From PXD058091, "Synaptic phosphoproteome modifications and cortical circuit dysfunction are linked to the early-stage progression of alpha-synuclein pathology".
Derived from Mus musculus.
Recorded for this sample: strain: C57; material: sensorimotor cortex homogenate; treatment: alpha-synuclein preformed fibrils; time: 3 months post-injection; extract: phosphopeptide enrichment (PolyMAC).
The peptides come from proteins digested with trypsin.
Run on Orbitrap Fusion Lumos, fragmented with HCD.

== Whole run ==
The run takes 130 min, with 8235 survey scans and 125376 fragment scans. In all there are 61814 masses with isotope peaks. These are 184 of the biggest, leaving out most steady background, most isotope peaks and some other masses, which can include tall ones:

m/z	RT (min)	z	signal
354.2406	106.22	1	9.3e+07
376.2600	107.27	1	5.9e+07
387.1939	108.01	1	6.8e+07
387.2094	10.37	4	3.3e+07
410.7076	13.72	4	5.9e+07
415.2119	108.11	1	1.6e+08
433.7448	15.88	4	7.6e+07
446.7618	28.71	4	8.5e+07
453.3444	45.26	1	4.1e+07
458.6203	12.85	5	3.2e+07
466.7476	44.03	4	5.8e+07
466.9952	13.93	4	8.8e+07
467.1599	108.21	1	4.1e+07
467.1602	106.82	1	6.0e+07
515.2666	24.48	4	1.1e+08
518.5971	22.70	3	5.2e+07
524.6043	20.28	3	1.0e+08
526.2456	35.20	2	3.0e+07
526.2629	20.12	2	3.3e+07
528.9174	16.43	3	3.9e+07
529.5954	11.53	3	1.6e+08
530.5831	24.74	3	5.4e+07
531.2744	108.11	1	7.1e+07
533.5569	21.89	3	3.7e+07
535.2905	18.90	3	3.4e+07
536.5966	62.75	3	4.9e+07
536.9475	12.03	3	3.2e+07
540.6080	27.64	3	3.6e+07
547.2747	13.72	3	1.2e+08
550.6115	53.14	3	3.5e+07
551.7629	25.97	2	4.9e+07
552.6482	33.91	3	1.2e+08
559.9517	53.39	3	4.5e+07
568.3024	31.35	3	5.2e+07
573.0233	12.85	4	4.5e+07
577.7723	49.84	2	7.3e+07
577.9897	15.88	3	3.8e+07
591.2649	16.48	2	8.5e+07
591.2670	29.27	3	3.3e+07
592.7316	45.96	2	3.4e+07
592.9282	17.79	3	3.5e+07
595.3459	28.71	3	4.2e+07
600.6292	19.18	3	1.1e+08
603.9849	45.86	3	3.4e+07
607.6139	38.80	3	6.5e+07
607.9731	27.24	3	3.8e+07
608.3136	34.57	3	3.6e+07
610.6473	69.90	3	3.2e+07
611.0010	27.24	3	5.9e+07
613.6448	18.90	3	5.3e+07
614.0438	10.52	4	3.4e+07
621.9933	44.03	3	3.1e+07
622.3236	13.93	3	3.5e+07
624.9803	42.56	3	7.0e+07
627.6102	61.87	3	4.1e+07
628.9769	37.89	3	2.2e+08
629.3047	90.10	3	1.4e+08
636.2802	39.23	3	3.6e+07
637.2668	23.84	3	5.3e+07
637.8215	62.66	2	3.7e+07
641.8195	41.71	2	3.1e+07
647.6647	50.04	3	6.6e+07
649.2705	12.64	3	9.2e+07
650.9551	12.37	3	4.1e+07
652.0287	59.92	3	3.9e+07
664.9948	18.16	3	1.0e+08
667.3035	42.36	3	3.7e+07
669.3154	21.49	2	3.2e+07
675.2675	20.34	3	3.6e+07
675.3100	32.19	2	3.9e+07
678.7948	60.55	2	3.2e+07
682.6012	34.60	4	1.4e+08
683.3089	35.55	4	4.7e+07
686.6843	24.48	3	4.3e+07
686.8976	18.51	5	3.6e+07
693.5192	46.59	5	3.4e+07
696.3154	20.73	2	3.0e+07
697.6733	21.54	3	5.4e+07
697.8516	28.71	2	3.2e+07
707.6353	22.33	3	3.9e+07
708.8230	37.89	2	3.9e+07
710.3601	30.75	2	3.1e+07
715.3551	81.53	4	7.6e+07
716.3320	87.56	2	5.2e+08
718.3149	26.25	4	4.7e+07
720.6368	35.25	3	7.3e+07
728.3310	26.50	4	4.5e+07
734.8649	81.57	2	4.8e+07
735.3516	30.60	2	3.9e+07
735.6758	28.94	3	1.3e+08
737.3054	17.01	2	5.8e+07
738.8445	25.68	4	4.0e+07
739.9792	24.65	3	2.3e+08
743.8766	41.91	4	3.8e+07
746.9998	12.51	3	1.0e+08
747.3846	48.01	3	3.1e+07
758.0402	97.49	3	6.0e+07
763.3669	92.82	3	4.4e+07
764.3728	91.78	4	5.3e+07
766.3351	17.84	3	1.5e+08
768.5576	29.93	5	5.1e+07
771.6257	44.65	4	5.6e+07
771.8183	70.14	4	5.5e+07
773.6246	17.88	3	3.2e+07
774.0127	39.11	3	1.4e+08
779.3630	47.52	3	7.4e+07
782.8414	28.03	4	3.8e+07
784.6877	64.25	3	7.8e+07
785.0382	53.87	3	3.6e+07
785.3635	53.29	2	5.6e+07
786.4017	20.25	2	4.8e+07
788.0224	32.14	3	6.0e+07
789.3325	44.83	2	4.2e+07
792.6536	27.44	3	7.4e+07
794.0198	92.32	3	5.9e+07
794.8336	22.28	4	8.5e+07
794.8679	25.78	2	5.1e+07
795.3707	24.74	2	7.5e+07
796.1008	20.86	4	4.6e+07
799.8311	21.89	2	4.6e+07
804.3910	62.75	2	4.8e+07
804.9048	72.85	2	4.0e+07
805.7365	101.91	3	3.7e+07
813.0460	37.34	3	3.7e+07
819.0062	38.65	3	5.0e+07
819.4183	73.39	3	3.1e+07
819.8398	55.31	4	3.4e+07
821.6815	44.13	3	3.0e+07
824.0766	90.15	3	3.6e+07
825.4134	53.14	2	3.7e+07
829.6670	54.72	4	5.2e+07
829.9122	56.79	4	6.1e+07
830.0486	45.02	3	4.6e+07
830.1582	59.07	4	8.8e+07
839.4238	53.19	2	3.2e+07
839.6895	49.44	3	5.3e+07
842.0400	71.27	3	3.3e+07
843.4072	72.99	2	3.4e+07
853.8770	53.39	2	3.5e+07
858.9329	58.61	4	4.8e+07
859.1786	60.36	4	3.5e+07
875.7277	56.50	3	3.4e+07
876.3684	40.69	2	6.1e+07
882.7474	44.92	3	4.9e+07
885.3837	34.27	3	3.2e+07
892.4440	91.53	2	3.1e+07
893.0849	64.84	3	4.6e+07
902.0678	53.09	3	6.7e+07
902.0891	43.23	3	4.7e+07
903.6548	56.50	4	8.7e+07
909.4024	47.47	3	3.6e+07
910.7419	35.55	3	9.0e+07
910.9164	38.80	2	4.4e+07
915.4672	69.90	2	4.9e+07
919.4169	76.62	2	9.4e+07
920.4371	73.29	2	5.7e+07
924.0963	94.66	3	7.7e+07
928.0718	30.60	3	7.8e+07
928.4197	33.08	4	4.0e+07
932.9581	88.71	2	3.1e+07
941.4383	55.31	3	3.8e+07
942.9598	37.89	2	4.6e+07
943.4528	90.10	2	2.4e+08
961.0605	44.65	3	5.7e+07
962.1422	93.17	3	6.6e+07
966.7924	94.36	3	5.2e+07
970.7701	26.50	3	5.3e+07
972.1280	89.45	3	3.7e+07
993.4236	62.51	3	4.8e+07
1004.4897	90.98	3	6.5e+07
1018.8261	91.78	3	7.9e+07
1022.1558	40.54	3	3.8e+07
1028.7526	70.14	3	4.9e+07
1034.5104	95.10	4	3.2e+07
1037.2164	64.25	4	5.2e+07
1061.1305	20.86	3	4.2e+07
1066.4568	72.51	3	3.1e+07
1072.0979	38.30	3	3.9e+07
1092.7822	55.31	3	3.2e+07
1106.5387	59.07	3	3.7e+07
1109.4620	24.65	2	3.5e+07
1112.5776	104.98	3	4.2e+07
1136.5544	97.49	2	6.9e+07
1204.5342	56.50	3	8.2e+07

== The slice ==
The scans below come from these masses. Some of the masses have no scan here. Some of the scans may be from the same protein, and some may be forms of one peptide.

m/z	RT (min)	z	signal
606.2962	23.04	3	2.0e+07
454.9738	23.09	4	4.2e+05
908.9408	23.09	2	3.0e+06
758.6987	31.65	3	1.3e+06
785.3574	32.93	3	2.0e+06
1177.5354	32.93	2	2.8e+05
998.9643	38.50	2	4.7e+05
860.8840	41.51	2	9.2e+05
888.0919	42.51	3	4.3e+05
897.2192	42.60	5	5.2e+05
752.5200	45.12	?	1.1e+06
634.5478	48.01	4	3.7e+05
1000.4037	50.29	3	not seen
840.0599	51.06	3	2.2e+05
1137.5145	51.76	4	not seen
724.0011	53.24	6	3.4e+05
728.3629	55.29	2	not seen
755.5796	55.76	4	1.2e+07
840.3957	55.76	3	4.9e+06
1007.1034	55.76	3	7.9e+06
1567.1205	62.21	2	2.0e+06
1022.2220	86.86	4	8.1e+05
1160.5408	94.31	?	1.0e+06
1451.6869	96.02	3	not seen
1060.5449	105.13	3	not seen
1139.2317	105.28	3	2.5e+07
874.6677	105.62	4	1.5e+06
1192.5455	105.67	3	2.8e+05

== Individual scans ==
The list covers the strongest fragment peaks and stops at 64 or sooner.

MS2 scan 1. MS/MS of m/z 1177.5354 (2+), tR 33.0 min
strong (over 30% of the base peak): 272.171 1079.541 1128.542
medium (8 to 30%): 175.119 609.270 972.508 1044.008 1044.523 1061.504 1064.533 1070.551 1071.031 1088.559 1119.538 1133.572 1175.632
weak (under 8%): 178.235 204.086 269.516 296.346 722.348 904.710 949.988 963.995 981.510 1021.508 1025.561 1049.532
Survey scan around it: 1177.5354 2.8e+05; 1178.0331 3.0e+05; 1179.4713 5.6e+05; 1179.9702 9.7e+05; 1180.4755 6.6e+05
Candidates, best first:
#1 VDHGAEIITQS(+79.97)PSRSSVAS(+79.97)PR: very low
#2 VDHGAEIITQS(+79.97)PS(+79.97)RSSVASPR: very low
#3 VDHGAEIITQS(+79.97)PSRSS(+79.97)VASPR: very low
#4 VDHGAEIITQS(+79.97)PSRS(+79.97)SVASPR: very low
Localization is not certain.
From: Microtubule-associated protein 2 (Map2, P20357), if the peptide is right
Annotation (first sequence): 1128.542 precursor-H3PO4 2+, 272.171 y2, 1133.572 b11-H3PO4, 609.270 b6, 175.119 y1, 1064.533 b10, 722.348 b7, 1021.508 y19-H3PO4 2+, 1025.561 y10-H3PO4

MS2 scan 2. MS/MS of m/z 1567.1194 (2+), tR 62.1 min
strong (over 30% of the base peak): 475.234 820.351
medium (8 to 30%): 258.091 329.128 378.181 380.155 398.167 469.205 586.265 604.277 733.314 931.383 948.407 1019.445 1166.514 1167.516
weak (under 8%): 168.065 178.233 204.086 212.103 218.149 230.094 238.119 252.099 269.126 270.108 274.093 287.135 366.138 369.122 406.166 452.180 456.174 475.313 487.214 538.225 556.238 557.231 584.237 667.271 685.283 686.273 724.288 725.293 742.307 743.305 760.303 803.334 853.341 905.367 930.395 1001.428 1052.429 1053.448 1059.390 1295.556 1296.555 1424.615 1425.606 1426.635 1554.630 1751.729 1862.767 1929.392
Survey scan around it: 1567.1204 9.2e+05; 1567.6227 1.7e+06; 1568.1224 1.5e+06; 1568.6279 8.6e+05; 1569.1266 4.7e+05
Candidates, best first:
#1 EGTQASEGYFSQS(+79.97)QEEEFAQSEEPC(+57.02)AK: medium
#2 EGTQASEGYFS(+79.97)QSQEEEFAQSEEPC(+57.02)AK: very low
Localization is not certain.
From: Drebrin (Dbn1, Q9QXS6)
Annotation (first sequence): 475.234 y4, 820.351 y7, 1019.445 y9, 469.205 b5-H2O, 398.167 b4-H2O, 258.091 internal PC(+57.02), 586.265 y5-H2O, 1167.516 y10 isotope, 948.407 y8, 604.277 y5, 1166.514 y10, 931.383 y8-NH3, 329.128 internal PC(+57.02)A, 378.181 y3, 733.314 y6, 287.135 internal GTQ, 556.238 b6-H2O, 742.307 b8-H2O, 1296.555 y11 isotope, 1425.606 y12 isotope, 685.283 b7-H2O, 218.149 y2, 1295.556 y11, 487.214 b5, 269.126 internal GTQ-H2O, 270.108 b3-H2O, 760.303 b8, 1424.615 y12, 930.395 y8-H2O, 905.367 b9-H2O, 230.094 internal PC(+57.02)-CO, 1001.428 y9-H2O, 1052.429 b10-H2O

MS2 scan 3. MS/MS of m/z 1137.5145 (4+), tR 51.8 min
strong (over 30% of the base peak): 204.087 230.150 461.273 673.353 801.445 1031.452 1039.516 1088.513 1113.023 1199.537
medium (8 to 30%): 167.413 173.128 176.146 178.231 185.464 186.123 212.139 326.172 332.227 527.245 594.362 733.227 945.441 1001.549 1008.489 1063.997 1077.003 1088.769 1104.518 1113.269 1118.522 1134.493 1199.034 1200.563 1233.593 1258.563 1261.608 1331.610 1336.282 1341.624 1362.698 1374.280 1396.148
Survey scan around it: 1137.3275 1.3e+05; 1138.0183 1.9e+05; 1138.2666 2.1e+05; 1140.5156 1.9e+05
Candidates, best first: not identified

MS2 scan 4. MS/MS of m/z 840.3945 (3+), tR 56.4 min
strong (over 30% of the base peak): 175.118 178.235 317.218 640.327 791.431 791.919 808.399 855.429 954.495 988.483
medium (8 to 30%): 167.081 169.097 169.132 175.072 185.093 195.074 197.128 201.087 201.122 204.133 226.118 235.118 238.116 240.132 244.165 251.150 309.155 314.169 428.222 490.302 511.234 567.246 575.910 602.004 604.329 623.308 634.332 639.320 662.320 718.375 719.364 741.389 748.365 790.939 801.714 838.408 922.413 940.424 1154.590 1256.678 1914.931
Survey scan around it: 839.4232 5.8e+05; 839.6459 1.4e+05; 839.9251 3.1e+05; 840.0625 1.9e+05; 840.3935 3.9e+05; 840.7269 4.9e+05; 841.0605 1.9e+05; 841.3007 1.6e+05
Candidates, best first:
#1 SSSS(+79.97)VHLMEPQTTVVHNATDGIK isolated at M+1: very low
#2 SSS(+79.97)SVHLMEPQTTVVHNATDGIK isolated at M+1: very low
#3 S(+79.97)SSSVHLMEPQTTVVHNATDGIK isolated at M+1: very low
Localization is not certain.
From: Calcium/calmodulin-dependent protein kinase II gamma (Camk2g, A0A286YCB8), if the peptide is right
Annotation (first sequence): 954.495 y9, 855.429 y8, 317.218 y3, 940.424 b9-H3PO4, 604.329 y6, 718.375 y7, 428.222 y8 2+, 567.246 b6-H3PO4, 838.408 y8-NH3, 511.234 internal HLME, 175.072 b2

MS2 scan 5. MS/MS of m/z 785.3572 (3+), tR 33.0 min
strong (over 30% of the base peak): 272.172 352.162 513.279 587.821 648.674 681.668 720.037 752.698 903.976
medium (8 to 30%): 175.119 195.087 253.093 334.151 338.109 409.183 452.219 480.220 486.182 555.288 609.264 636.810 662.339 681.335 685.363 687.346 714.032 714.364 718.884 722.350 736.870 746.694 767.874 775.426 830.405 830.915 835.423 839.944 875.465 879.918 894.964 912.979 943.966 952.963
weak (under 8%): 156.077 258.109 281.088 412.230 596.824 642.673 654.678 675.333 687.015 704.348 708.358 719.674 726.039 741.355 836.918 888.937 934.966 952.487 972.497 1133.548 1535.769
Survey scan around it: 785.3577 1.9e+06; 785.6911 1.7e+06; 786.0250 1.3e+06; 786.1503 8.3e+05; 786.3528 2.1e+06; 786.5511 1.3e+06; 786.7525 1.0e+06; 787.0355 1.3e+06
Candidates, best first:
#1 VDHGAEIITQS(+79.97)PSRSSVAS(+79.97)PR: medium
#2 VDHGAEIIT(+79.97)QSPSRSSVAS(+79.97)PR: very low
Localization is not certain.
From: Microtubule-associated protein 2 (Map2, P20357)
Annotation (first sequence): 272.172 y2, 513.279 y10-H3PO4 2+, 752.698 precursor-H3PO4 3+, 352.162 b3, 952.963 y18-H3PO4 2+, 609.264 b6, 175.119 y1, 722.350 b7, 480.220 b5, 767.874 y14-H3PO4 2+, 334.151 b3-H2O, 409.183 b4, 685.363 y7-H3PO4, 338.109 internal VAS(+79.97), 258.109 internal GAE, 412.230 y4-H3PO4, 888.937 y16-H3PO4 2+

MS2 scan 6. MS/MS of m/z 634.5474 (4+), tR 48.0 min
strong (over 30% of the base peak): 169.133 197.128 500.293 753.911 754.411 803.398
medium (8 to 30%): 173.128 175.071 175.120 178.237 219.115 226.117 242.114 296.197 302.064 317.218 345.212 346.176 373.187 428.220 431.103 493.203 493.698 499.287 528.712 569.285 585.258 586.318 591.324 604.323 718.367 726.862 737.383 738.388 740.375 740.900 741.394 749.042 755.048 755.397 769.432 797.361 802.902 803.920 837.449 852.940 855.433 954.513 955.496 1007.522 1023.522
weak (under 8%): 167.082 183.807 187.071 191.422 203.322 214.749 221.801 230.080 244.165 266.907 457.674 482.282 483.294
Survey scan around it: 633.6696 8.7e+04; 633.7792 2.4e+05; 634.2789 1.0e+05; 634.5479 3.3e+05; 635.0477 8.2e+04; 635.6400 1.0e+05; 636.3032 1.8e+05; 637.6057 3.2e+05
Candidates, best first:
#1 SSSSVHLM(+15.99)EPQT(+79.97)TVVHNATDGIK isolated at M+1: very low
#2 SSSS(+79.97)VHLM(+15.99)EPQTTVVHNATDGIK isolated at M+1: very low
#3 SSSSVHLM(+15.99)EPQTT(+79.97)VVHNATDGIK isolated at M+1: very low
#4 SSS(+79.97)SVHLM(+15.99)EPQTTVVHNATDGIK isolated at M+1: very low
Localization is not certain.
From: Calcium/calmodulin-dependent protein kinase II gamma (Camk2g, A0A286YCB8), if the peptide is right
Annotation (first sequence): 855.433 y8, 175.071 b2, 718.367 y7, 317.218 y3, 604.323 y6, 428.220 y8 2+, 954.513 y9, 586.318 y6-H2O, 585.258 b6

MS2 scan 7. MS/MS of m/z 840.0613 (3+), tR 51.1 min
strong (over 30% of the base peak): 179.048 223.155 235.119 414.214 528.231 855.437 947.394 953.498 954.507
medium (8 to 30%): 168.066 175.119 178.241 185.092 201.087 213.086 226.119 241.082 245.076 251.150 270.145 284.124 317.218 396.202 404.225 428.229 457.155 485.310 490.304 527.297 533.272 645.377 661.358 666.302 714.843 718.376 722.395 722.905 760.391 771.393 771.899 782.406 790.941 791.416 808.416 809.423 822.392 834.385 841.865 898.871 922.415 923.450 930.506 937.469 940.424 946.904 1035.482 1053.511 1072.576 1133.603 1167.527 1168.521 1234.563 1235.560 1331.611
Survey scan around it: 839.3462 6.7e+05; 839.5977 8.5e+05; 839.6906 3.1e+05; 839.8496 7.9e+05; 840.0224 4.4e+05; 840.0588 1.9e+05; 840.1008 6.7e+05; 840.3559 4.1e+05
Candidates, best first:
#1 S(+79.97)SSSVHLMEPQTTVVHNATDGIK: low
#2 SSSS(+79.97)VHLMEPQTTVVHNATDGIK: very low
#3 SS(+79.97)SSVHLMEPQTTVVHNATDGIK: very low
#4 SSS(+79.97)SVHLMEPQTTVVHNATDGIK: very low
Localization is not certain.
From: Calcium/calmodulin-dependent protein kinase II gamma (Camk2g, A0A286YCB8)
Annotation (first sequence): 954.507 y9, 855.437 y8, 718.376 y7, 940.424 b9-H3PO4, 317.218 y3, 834.385 precursor-NH3 3+, 527.297 y10 2+

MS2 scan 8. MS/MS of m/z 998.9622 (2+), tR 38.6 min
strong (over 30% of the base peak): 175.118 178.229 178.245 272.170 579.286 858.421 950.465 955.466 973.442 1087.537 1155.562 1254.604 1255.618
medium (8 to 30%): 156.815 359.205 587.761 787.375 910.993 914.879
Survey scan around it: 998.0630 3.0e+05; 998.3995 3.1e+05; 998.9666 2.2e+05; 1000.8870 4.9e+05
Candidates, best first:
#1 ISQTSQVS(+79.97)IDAAHGYSPR: high
From: Ryanodine receptor 2 (Ryr2, E9Q401)
Annotation: 1255.618 y12-H3PO4 isotope, 1254.604 y12-H3PO4, 973.442 y9, 175.118 y1, 579.286 y5, 272.170 y2, 858.421 y8, 1155.562 y11-H3PO4, 787.375 y7, 359.205 y3

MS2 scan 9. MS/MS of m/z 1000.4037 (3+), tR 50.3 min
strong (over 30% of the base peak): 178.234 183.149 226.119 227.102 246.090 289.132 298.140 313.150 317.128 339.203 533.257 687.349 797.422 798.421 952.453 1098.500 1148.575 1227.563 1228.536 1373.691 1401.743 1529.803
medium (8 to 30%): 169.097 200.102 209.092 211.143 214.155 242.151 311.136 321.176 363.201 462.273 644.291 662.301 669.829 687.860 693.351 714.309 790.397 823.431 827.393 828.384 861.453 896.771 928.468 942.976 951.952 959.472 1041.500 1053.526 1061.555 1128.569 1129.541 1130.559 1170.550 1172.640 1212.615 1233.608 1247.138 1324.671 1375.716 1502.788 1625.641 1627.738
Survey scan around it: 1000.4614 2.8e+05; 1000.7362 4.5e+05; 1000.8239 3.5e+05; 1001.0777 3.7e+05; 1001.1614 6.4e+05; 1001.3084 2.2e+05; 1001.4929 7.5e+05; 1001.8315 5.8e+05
Candidates, best first:
#1 MGGAITAASC(+57.02)NHSSS(+79.97)MEEGEDSTFVTSR: very low
#2 MGGAITAAS(+79.97)C(+57.02)NHSSSMEEGEDSTFVTSR: very low
#3 MGGAITAASC(+57.02)NHSS(+79.97)SMEEGEDSTFVTSR: very low
#4 MGGAIT(+79.97)AASC(+57.02)NHSSSMEEGEDSTFVTSR: very low
Localization is not certain.
From: Leucine zipper protein 1 (Luzp1, Q8R4U7), if the peptide is right
Annotation (first sequence): 246.090 b3, 1098.500 y10, 289.132 a4, 798.421 y7 isotope, 797.422 y7, 1227.563 y11, 317.128 b4, 462.273 y4, 1041.500 y9, 363.201 y3, 693.351 y6-NH3

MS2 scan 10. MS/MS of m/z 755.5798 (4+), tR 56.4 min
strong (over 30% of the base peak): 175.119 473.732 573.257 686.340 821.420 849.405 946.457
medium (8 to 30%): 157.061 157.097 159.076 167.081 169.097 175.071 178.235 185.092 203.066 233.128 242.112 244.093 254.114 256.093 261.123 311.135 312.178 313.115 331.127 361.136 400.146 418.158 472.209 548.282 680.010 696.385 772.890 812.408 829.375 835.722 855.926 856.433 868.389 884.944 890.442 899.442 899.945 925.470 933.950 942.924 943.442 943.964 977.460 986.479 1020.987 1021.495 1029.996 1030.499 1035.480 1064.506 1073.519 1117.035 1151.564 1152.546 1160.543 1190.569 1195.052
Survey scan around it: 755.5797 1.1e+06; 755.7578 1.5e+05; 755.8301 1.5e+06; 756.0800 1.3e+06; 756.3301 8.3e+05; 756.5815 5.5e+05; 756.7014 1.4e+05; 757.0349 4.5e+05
Candidates, best first:
#1 ASDSGPSSSSSSSSS(+79.97)PPRTPFPYITC(+57.02)HR: fairly high
From: Drebrin (Dbn1, Q9QXS6)
Annotation: 821.420 y13 2+, 573.257 y4, 946.457 y7, 686.340 y5, 849.405 y6, 473.732 y7 2+, 175.119 y1, 1030.499 y18-H3PO4 2+ isotope, 175.071 internal SS, 472.209 y3, 256.093 b3-H2O, 696.385 internal PPRTPF, 986.479 y17-H3PO4 2+, 856.433 y14-H3PO4 2+ isotope, 233.128 internal PY-CO, 1073.519 y19-H3PO4 2+, 899.945 y15-H3PO4 2+ isotope, 157.097 internal PS-CO, 185.092 internal PS, 772.890 y12 2+, 400.146 b5-H2O, 1190.569 y9, 312.178 y2, 1160.543 y21-H3PO4 2+, 261.123 internal PY, 418.158 b5, 159.076 b2, 1117.035 y20-H3PO4 2+, 203.066 internal SD, 812.408 y13-H2O 2+, 855.926 y14-H3PO4 2+, 899.442 y15-H3PO4 2+, 167.081 internal PS-H2O, 157.061 internal SS-H2O, 361.136 b4, 1029.996 y18-H3PO4 2+, 242.112 internal SGP

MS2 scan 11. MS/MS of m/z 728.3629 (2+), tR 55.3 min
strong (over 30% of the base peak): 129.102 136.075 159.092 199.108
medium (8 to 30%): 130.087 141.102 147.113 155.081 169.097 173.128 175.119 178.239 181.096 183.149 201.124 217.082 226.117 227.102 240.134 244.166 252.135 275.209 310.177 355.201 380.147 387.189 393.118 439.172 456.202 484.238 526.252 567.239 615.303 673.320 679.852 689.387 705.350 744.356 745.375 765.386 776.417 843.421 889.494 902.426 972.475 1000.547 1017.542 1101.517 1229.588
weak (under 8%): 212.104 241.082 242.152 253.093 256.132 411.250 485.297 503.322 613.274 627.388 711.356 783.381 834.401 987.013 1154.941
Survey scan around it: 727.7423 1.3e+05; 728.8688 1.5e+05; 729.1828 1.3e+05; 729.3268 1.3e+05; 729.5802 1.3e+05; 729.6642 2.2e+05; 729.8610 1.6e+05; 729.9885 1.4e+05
Candidates, best first:
#1 PEKEEVAFSEYK: fairly high
From: Microtubule-associated protein 2 (Map2, P20357)
Annotation: 129.102 y1-H2O, 199.108 a2, 136.075 Y immonium, 310.177 y2, 147.113 y1, 227.102 b2, 744.356 y6, 526.252 y4, 1101.517 y9, 673.320 y5, 355.201 b3, 387.189 internal EKE, 615.303 y10 2+, 972.475 y8, 843.421 y7, 130.087 y1-NH3, 484.238 b4, 1229.588 y10, 765.386 b7-H2O, 380.147 internal SEY, 613.274 b5, 783.381 b7

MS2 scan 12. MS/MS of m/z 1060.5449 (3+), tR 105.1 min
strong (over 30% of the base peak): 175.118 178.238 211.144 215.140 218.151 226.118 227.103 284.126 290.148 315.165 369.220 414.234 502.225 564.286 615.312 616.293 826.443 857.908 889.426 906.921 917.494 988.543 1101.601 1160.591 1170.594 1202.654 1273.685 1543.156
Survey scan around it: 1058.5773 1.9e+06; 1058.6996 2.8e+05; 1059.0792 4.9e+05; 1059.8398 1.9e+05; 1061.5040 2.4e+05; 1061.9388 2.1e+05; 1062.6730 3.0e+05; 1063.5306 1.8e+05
Candidates, best first:
#1 LSNVSSSGSINLLES(+79.97)PQLATLAEDVTAALAK: low
#2 LSNVSSS(+79.97)GSINLLESPQLATLAEDVTAALAK: very low
#3 LSNVSSSGS(+79.97)INLLESPQLATLAEDVTAALAK: very low
#4 LSNVSS(+79.97)SGSINLLESPQLATLAEDVTAALAK: very low
Localization is not certain.
From: Microtubule-associated protein 2 (Map2, P20357)
Annotation (first sequence): 988.543 y10, 1202.654 y12, 1273.685 y13, 1101.601 y11, 917.494 y9, 414.234 b4, 315.165 b3, 218.151 y2

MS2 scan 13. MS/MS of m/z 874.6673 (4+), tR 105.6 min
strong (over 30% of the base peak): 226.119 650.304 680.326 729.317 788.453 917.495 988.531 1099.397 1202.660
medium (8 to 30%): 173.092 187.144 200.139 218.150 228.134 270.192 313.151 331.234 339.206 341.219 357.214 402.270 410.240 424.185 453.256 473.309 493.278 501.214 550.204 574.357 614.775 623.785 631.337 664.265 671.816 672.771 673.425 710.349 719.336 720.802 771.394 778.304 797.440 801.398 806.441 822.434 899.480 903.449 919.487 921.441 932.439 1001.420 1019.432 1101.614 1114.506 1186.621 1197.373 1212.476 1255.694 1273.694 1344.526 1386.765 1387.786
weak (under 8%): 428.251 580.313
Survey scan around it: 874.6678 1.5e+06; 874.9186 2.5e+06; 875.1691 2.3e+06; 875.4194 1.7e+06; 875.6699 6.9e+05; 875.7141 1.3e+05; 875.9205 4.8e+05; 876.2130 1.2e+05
Candidates, best first:
#1 RLS(+79.97)NVS(+79.97)S(+79.97)SGSINLLESPQLATLAEDVTAALAK: very low
#2 RLS(+79.97)NVS(+79.97)SS(+79.97)GSINLLESPQLATLAEDVTAALAK: very low
#3 RLS(+79.97)NVSS(+79.97)S(+79.97)GSINLLESPQLATLAEDVTAALAK: very low
#4 RLS(+79.97)NVS(+79.97)SSGS(+79.97)INLLESPQLATLAEDVTAALAK: very low
Localization is not certain.
From: Microtubule-associated protein 2 (Map2, P20357)
Annotation (first sequence): 988.531 y10, 917.495 y9, 226.119 internal PQ, 1202.660 y12, 650.304 b5, 788.453 y8, 729.317 b13-H3PO4 2+, 574.357 y6, 1197.373 b10-H2O, 1101.614 y11, 1273.694 y13, 228.134 internal IN, 778.304 b13 2+, 218.150 y2, 331.234 y3, 473.309 y5, 673.425 y7, 270.192 b2, 402.270 y4, 672.771 b12-H3PO4 2+, 200.139 y2-H2O, 410.240 internal PQLA, 313.151 internal SPQ, 1344.526 b12-H3PO4, 341.219 internal INL, 1255.694 y13-H2O, 357.214 internal ATLA, 453.256 b4-H3PO4, 797.440 y16-H2O 2+, 173.092 internal AT, 899.480 y9-H2O, 428.251 internal SINL

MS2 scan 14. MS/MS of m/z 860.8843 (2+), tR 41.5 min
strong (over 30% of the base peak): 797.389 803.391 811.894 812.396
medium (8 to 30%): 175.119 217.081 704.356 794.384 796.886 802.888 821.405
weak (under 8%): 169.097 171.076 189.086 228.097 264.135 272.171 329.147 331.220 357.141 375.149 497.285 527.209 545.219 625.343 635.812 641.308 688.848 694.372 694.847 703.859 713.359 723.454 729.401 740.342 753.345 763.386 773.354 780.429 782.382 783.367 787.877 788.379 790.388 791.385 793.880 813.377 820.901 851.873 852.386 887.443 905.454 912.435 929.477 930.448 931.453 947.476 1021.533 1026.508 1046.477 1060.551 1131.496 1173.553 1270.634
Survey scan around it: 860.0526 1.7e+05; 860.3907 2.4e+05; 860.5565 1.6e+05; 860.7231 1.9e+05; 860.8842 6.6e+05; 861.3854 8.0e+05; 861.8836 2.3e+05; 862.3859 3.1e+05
Candidates, best first:
#1 SETGSTISMSS(+79.97)LERR: medium
#2 SETGSTISMS(+79.97)SLERR: very low
Localization is not certain.
From: Adhesion G protein-coupled receptor B3 (Adgrb3, Q80ZF8)
Annotation (first sequence): 811.894 precursor-H3PO4 2+, 175.119 y1, 704.356 y13-H3PO4 2+ isotope, 217.081 b2, 703.859 y13-H3PO4 2+, 331.220 y2, 947.476 y8-H3PO4, 189.086 a2, 729.401 y6-H3PO4, 357.141 b4-H2O, 851.873 precursor-H2O 2+, 375.149 b4, 1060.551 y9-H3PO4, 545.219 b6-H2O, 740.342 y5

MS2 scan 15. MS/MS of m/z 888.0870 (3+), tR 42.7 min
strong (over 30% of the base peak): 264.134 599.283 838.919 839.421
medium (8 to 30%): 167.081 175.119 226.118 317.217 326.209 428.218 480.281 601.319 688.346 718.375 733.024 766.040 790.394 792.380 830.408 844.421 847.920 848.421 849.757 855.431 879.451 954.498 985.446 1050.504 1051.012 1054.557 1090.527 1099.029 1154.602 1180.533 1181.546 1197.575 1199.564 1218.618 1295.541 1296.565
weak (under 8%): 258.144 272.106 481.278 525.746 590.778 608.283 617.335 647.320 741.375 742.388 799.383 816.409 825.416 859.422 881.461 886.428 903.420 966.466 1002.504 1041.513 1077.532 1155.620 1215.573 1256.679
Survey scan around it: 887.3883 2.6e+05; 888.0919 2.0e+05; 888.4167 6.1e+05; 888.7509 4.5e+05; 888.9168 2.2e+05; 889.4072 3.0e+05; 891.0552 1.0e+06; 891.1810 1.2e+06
Candidates, best first:
#1 KSSSSVHLM(+15.99)EPQT(+79.97)TVVHNATDGIK: low
#2 KS(+79.97)SSSVHLM(+15.99)EPQTTVVHNATDGIK: very low
#3 KSSSS(+79.97)VHLM(+15.99)EPQTTVVHNATDGIK: very low
#4 KSSS(+79.97)SVHLM(+15.99)EPQTTVVHNATDGIK: very low
Localization is not certain.
From: Calcium/calmodulin-dependent protein kinase II gamma (Camk2g, A0A286YCB8), if the peptide is right
Annotation (first sequence): 855.431 y8, 954.498 y9, 718.375 y7, 1154.602 y11, 317.217 y3, 1181.546 b11-H2O, 1180.533 y21 2+, 428.218 y8 2+, 1199.564 b11, 258.144 y5-H2O 2+

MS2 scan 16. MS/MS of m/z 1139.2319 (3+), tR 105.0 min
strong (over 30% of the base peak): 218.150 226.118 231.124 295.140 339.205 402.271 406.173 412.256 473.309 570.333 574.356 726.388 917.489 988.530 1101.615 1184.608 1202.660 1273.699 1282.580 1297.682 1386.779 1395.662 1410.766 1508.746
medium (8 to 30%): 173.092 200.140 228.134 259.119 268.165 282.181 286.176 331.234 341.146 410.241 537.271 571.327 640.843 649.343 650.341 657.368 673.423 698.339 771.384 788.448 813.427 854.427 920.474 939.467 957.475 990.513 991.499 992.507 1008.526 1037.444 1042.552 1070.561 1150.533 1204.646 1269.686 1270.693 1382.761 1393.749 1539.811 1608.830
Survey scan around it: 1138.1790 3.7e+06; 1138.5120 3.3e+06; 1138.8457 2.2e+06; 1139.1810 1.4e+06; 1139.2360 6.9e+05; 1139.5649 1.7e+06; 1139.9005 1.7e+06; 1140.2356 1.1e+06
Candidates, best first:
#1 RLSNVSS(+79.97)SGSINLLES(+79.97)PQLATLAEDVTAALAK: medium
#2 RLSNVSSS(+79.97)GSINLLES(+79.97)PQLATLAEDVTAALAK: very low
#3 RLSNVSSSGS(+79.97)INLLES(+79.97)PQLATLAEDVTAALAK: very low
#4 RLSNVS(+79.97)SSGSINLLES(+79.97)PQLATLAEDVTAALAK: very low
Localization is not certain.
From: Microtubule-associated protein 2 (Map2, P20357)
Annotation (first sequence): 1273.699 y13, 988.530 y10, 1202.660 y12, 226.118 internal PQ, 1101.615 y11, 1410.766 b14-H3PO4, 917.489 y9, 339.205 internal PQL, 1184.608 b12-H3PO4, 1508.746 b14, 1282.580 b12, 726.388 b7-H3PO4, 1297.682 b13-H3PO4, 570.333 b5, 1395.662 b13, 402.271 y4, 1386.779 y14, 218.150 y2, 473.309 y5, 574.356 y6, 698.339 b13 2+, 331.234 y3, 286.176 internal LAT, 1150.533 b11-H2O, 1037.444 b10-H2O, 673.423 y7, 410.241 internal PQLA, 1070.561 b11-H3PO4, 788.448 y8, 1539.811 b15-H3PO4, 268.165 internal LAT-H2O, 813.427 b8-H3PO4, 173.092 internal AT, 657.368 b6, 228.134 internal IN, 957.475 b10-H3PO4, 649.343 b13-H3PO4 2+, 200.140 y2-H2O

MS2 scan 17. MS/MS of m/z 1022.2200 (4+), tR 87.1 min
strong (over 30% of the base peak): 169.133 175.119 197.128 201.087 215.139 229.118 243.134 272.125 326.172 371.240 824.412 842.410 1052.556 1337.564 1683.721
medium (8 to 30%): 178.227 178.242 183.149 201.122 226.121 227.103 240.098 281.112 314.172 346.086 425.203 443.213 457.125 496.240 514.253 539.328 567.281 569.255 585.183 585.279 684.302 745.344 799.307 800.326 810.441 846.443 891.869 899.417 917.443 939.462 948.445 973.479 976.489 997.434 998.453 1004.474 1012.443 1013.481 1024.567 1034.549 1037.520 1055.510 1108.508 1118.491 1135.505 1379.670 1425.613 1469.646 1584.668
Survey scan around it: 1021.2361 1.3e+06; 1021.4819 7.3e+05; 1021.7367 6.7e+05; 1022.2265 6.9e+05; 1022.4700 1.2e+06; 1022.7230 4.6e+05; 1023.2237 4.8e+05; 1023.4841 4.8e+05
Candidates, best first:
#1 ELAEAAKEPLPVEQDDDIEVIVDETS(+79.97)DHTEETSPVR: low
#2 ELAEAAKEPLPVEQDDDIEVIVDET(+79.97)SDHTEETSPVR: low
Localization is not certain.
From: Autophagy-related protein 16-1 (Atg16l1, Q8C0J2), if the peptide is right
Annotation (first sequence): 215.139 a2, 371.240 y3, 197.128 internal PV, 169.133 internal PV-CO, 1052.556 b10, 326.172 internal PVE, 842.410 b8, 243.134 b2, 175.119 y1, 201.087 internal AE, 272.125 internal AEA, 824.412 b8-H2O, 1683.721 y15-H3PO4, 229.118 internal VE, 201.122 internal VE-CO, 939.462 b9, 1469.646 y13-H3PO4, 1034.549 b10-H2O, 1584.668 y14-H3PO4, 997.434 y17 2+, 569.255 internal PVEQD, 1024.567 a10, 948.445 y17-H3PO4 2+, 346.086 internal DDD, 1037.520 y9-H2O, 973.479 b18-H2O 2+, 443.213 b4, 227.103 internal EP, 1055.510 y9, 514.253 b5, 496.240 b5-H2O, 1118.491 y19 2+, 567.281 b6-H2O, 585.279 b6, 425.203 b4-H2O, 314.172 b3

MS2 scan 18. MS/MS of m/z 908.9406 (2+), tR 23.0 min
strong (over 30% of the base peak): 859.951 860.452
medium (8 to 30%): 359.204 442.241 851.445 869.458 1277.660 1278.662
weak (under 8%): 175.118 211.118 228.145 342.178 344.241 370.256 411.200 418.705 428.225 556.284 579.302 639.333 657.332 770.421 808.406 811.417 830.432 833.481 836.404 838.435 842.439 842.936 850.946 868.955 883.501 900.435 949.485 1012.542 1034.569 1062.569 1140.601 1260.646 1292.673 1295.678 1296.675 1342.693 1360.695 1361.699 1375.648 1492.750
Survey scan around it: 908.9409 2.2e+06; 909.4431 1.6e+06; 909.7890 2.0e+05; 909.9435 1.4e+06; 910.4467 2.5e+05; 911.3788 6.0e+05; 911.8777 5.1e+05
Candidates, best first:
#1 ARVDHGAEIITQS(+79.97)PSR: high
From: Microtubule-associated protein 2 (Map2, P20357)
Annotation: 860.452 precursor-H3PO4 2+ isotope, 859.951 precursor-H3PO4 2+, 442.241 b4, 1278.662 y12-H3PO4 isotope, 359.204 y3, 1277.660 y12-H3PO4, 1361.699 b13-H3PO4 isotope, 1360.695 b13-H3PO4, 211.118 b2-NH3, 175.118 y1, 836.404 b8, 1140.601 y11-H3PO4, 1062.569 b10, 900.435 precursor-NH3 2+, 949.485 b9, 883.501 y8-H3PO4, 342.178 y3-NH3, 228.145 b2, 657.332 y6-H3PO4, 428.225 y4-H3PO4, 579.302 b5, 418.705 b8 2+, 1034.569 a10, 770.421 y7-H3PO4, 1375.648 y12, 1012.542 y9-H3PO4, 556.284 y5-H3PO4, 808.406 a8, 639.333 y12-H3PO4 2+

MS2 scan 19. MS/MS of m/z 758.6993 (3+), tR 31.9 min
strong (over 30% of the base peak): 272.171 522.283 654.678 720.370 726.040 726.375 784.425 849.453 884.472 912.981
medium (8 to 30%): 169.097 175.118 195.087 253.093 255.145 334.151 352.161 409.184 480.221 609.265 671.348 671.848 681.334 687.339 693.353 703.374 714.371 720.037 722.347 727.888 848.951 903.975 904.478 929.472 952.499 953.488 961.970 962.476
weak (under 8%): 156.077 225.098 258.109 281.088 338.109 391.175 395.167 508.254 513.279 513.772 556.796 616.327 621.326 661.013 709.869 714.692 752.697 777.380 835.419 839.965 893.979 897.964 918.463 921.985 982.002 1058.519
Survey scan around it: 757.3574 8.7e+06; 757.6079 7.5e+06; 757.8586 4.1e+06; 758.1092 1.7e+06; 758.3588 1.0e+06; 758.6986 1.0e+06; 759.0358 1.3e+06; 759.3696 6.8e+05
Candidates, best first:
#1 VDHGAEIITQS(+79.97)PSRSSVASPR: fairly high
From: Microtubule-associated protein 2 (Map2, P20357)
Annotation: 912.981 y18-H3PO4 2+, 726.375 precursor-H3PO4 3+ isotope, 522.283 y10 2+, 726.040 precursor-H3PO4 3+, 849.453 y16-H3PO4 2+ isotope, 784.425 y15-H3PO4 2+, 272.171 y2, 884.472 y17-H3PO4 2+, 352.161 b3, 727.888 y14-H3PO4 2+, 848.951 y16-H3PO4 2+, 687.339 y19 3+, 609.265 b6, 334.151 b3-H2O, 253.093 internal DH, 671.848 y13-H3PO4 2+ isotope, 480.221 b5, 962.476 y18 2+ isotope, 255.145 y2-NH3, 175.118 y1, 671.348 y13-H3PO4 2+, 409.184 b4, 195.087 internal HG, 929.472 y9-NH3, 703.374 y7, 961.970 y18 2+, 722.347 b7, 752.697 precursor-H2O 3+, 513.772 y10-NH3 2+, 391.175 b4-H2O, 258.109 internal GAE, 513.279 y10-H2O 2+, 556.796 y11-H3PO4 2+, 225.098 internal DH-CO, 918.463 b9-H2O, 395.167 internal HGAE

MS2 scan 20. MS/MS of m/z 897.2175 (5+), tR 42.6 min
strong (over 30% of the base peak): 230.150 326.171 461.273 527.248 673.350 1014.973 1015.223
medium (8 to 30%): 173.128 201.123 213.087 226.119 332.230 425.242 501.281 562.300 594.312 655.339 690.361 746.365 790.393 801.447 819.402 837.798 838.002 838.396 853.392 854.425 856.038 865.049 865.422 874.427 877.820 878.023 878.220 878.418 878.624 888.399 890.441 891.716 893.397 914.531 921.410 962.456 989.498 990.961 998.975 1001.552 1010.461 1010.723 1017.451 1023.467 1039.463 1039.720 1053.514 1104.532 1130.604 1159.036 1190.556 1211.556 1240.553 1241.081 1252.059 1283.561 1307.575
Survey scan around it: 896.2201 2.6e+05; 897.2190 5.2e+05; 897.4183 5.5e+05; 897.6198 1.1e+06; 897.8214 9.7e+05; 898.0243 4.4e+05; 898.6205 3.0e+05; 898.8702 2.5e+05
Candidates, best first:
#1 VTKPDLVHQEAVDKEES(+79.97)YESSGEHESLTM(+15.99)ESLKPDEGKK: very low
#2 VTKPDLVHQEAVDKEESYES(+79.97)SGEHESLTM(+15.99)ESLKPDEGKK: very low
#3 VTKPDLVHQEAVDKEESYESS(+79.97)GEHESLTM(+15.99)ESLKPDEGKK: very low
#4 VTKPDLVHQEAVDKEESY(+79.97)ESSGEHESLTM(+15.99)ESLKPDEGKK: very low
Localization is not certain.
From: Microtubule-associated protein 2 (Map2, P20357), if the peptide is right
Annotation (first sequence): 673.350 y6, 461.273 y4, 326.171 internal PDL, 527.248 internal PDEGK, 801.447 y7, 690.361 internal PDLVHQ, 173.128 a2, 201.123 b2, 562.300 internal PDLVH, 1001.552 y9, 332.230 y3, 1130.604 y10, 425.242 internal PDLV, 1159.036 y21-NH3 2+, 1240.553 y22-NH3 2+, 854.425 y15 2+, 914.531 y8, 655.339 y6-H2O, 1017.451 y26 3+, 501.281 y9 2+

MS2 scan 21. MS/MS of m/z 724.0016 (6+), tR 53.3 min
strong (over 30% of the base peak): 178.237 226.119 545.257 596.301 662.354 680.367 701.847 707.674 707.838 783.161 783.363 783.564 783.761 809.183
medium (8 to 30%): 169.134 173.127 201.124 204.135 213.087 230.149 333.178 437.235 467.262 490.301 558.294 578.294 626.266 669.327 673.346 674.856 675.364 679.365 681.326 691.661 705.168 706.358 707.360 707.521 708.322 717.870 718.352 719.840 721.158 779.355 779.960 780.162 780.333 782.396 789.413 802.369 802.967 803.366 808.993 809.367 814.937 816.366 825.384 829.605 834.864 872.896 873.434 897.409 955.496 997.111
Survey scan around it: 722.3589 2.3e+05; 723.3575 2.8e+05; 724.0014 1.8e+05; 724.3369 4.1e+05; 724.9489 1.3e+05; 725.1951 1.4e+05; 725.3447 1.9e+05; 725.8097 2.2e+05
Candidates, best first:
#1 VTKPDLVHQEAVDKEESY(+79.97)ESSGEHESLTMESLKPDEGK isolated at M+1: low
From: Microtubule-associated protein 2 (Map2, P20357), if the peptide is right
Annotation: 545.257 y5, 204.135 y2, 333.178 y3, 782.396 y14 2+, 673.346 y6, 201.124 b2, 717.870 y13 2+, 437.235 y8 2+, 173.127 a2

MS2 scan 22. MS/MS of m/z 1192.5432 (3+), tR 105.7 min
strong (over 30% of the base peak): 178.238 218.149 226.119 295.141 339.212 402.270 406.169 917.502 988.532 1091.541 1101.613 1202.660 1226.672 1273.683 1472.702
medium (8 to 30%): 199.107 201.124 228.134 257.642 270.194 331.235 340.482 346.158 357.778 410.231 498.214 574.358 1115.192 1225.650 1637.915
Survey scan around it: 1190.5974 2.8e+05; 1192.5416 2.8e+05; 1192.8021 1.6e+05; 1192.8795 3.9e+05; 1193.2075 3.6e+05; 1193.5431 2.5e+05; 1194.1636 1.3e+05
Candidates, best first:
#1 RLS(+79.97)NVS(+79.97)SSGS(+79.97)INLLES(+79.97)PQLATLAEDVTAALAK: very low
#2 RLS(+79.97)NVSS(+79.97)SGS(+79.97)INLLES(+79.97)PQLATLAEDVTAALAK: very low
#3 RLS(+79.97)NVS(+79.97)SS(+79.97)GSINLLES(+79.97)PQLATLAEDVTAALAK: very low
#4 RLS(+79.97)NVS(+79.97)S(+79.97)SGSINLLES(+79.97)PQLATLAEDVTAALAK: very low
Localization is not certain.
From: Microtubule-associated protein 2 (Map2, P20357), if the peptide is right
Annotation (first sequence): 988.532 y10, 1273.683 y13, 1202.660 y12, 1101.613 y11, 917.502 y9, 402.270 y4, 339.212 b3-H3PO4, 226.119 internal PQ, 218.149 y2, 228.134 internal IN, 270.194 b2, 574.358 y6, 331.235 y3, 201.124 y2-NH3

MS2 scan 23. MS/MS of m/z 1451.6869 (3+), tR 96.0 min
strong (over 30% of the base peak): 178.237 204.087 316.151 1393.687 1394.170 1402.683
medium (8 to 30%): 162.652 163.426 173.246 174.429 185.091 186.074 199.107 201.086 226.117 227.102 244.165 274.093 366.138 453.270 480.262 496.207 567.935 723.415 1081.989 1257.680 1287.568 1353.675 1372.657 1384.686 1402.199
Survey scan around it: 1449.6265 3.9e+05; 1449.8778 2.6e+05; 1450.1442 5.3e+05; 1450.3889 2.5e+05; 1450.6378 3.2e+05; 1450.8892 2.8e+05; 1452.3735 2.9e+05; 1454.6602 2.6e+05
Candidates, best first: unknown

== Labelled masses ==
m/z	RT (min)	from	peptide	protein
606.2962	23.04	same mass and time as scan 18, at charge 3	ARVDHGAEIITQS(+79.97)PSR	Map2
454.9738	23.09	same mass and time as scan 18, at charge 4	ARVDHGAEIITQS(+79.97)PSR	Map2
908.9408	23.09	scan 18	ARVDHGAEIITQS(+79.97)PSR	Map2
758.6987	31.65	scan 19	VDHGAEIITQS(+79.97)PSRSSVASPR	Map2
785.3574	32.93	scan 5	VDHGAEIITQS(+79.97)PSRSSVAS(+79.97)PR (site uncertain)	Map2
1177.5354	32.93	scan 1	VDHGAEIITQS(+79.97)PSRSSVAS(+79.97)PR (only a guess)	Map2, if the peptide is right
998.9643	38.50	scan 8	ISQTSQVS(+79.97)IDAAHGYSPR	Ryr2
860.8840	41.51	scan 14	SETGSTISMSS(+79.97)LERR (site uncertain)	Adgrb3
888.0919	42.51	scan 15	KSSSSVHLM(+15.99)EPQT(+79.97)TVVHNATDGIK (only a guess)	Camk2g, if the peptide is right
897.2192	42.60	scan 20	VTKPDLVHQEAVDKEES(+79.97)YESSGEHESLTM(+15.99)ESLKPDEGKK (only a guess)	Map2, if the peptide is right
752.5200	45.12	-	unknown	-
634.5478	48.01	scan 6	SSSSVHLM(+15.99)EPQT(+79.97)TVVHNATDGIK isolated at M+1 (only a guess)	Camk2g, if the peptide is right
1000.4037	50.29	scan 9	MGGAITAASC(+57.02)NHSSS(+79.97)MEEGEDSTFVTSR (only a guess)	Luzp1, if the peptide is right
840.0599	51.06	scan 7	S(+79.97)SSSVHLMEPQTTVVHNATDGIK (site uncertain)	Camk2g
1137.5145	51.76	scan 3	unknown	-
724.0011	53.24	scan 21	VTKPDLVHQEAVDKEESY(+79.97)ESSGEHESLTMESLKPDEGK isolated at M+1 (only a guess)	Map2, if the peptide is right
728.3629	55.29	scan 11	PEKEEVAFSEYK	Map2
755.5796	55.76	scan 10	ASDSGPSSSSSSSSS(+79.97)PPRTPFPYITC(+57.02)HR	Dbn1
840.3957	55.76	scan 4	SSSS(+79.97)VHLMEPQTTVVHNATDGIK isolated at M+1 (only a guess)	Camk2g, if the peptide is right
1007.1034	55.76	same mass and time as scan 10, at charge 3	ASDSGPSSSSSSSSS(+79.97)PPRTPFPYITC(+57.02)HR	Dbn1
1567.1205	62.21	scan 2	EGTQASEGYFSQS(+79.97)QEEEFAQSEEPC(+57.02)AK (site uncertain)	Dbn1
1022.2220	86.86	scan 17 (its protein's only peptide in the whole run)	ELAEAAKEPLPVEQDDDIEVIVDETS(+79.97)DHTEETSPVR (only a guess)	Atg16l1, if the peptide is right (rests on one peptide)
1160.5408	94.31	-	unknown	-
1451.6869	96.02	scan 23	unknown	-
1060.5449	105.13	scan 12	LSNVSSSGSINLLES(+79.97)PQLATLAEDVTAALAK (site uncertain)	Map2
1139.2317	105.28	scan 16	RLSNVSS(+79.97)SGSINLLES(+79.97)PQLATLAEDVTAALAK (site uncertain)	Map2
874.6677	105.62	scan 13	RLS(+79.97)NVS(+79.97)S(+79.97)SGSINLLESPQLATLAEDVTAALAK (site uncertain)	Map2
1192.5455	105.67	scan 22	RLS(+79.97)NVS(+79.97)SSGS(+79.97)INLLES(+79.97)PQLATLAEDVTAALAK (only a guess)	Map2, if the peptide is right

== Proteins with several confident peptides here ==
- Scans 2 and 10: 2 peptides of Drebrin (Dbn1, Q9QXS6). These scans cover residues 330-357 and 646-672 of its 706 residues.
- Scans 5, 11, 12, 13, 16, 18 and 19: 5 peptides of Microtubule-associated protein 2 (Map2, P20357). These scans cover residues 1359-1370 and 1771-1825 of its 1828 residues. Scans 1, 20, 21 and 22 may belong here too.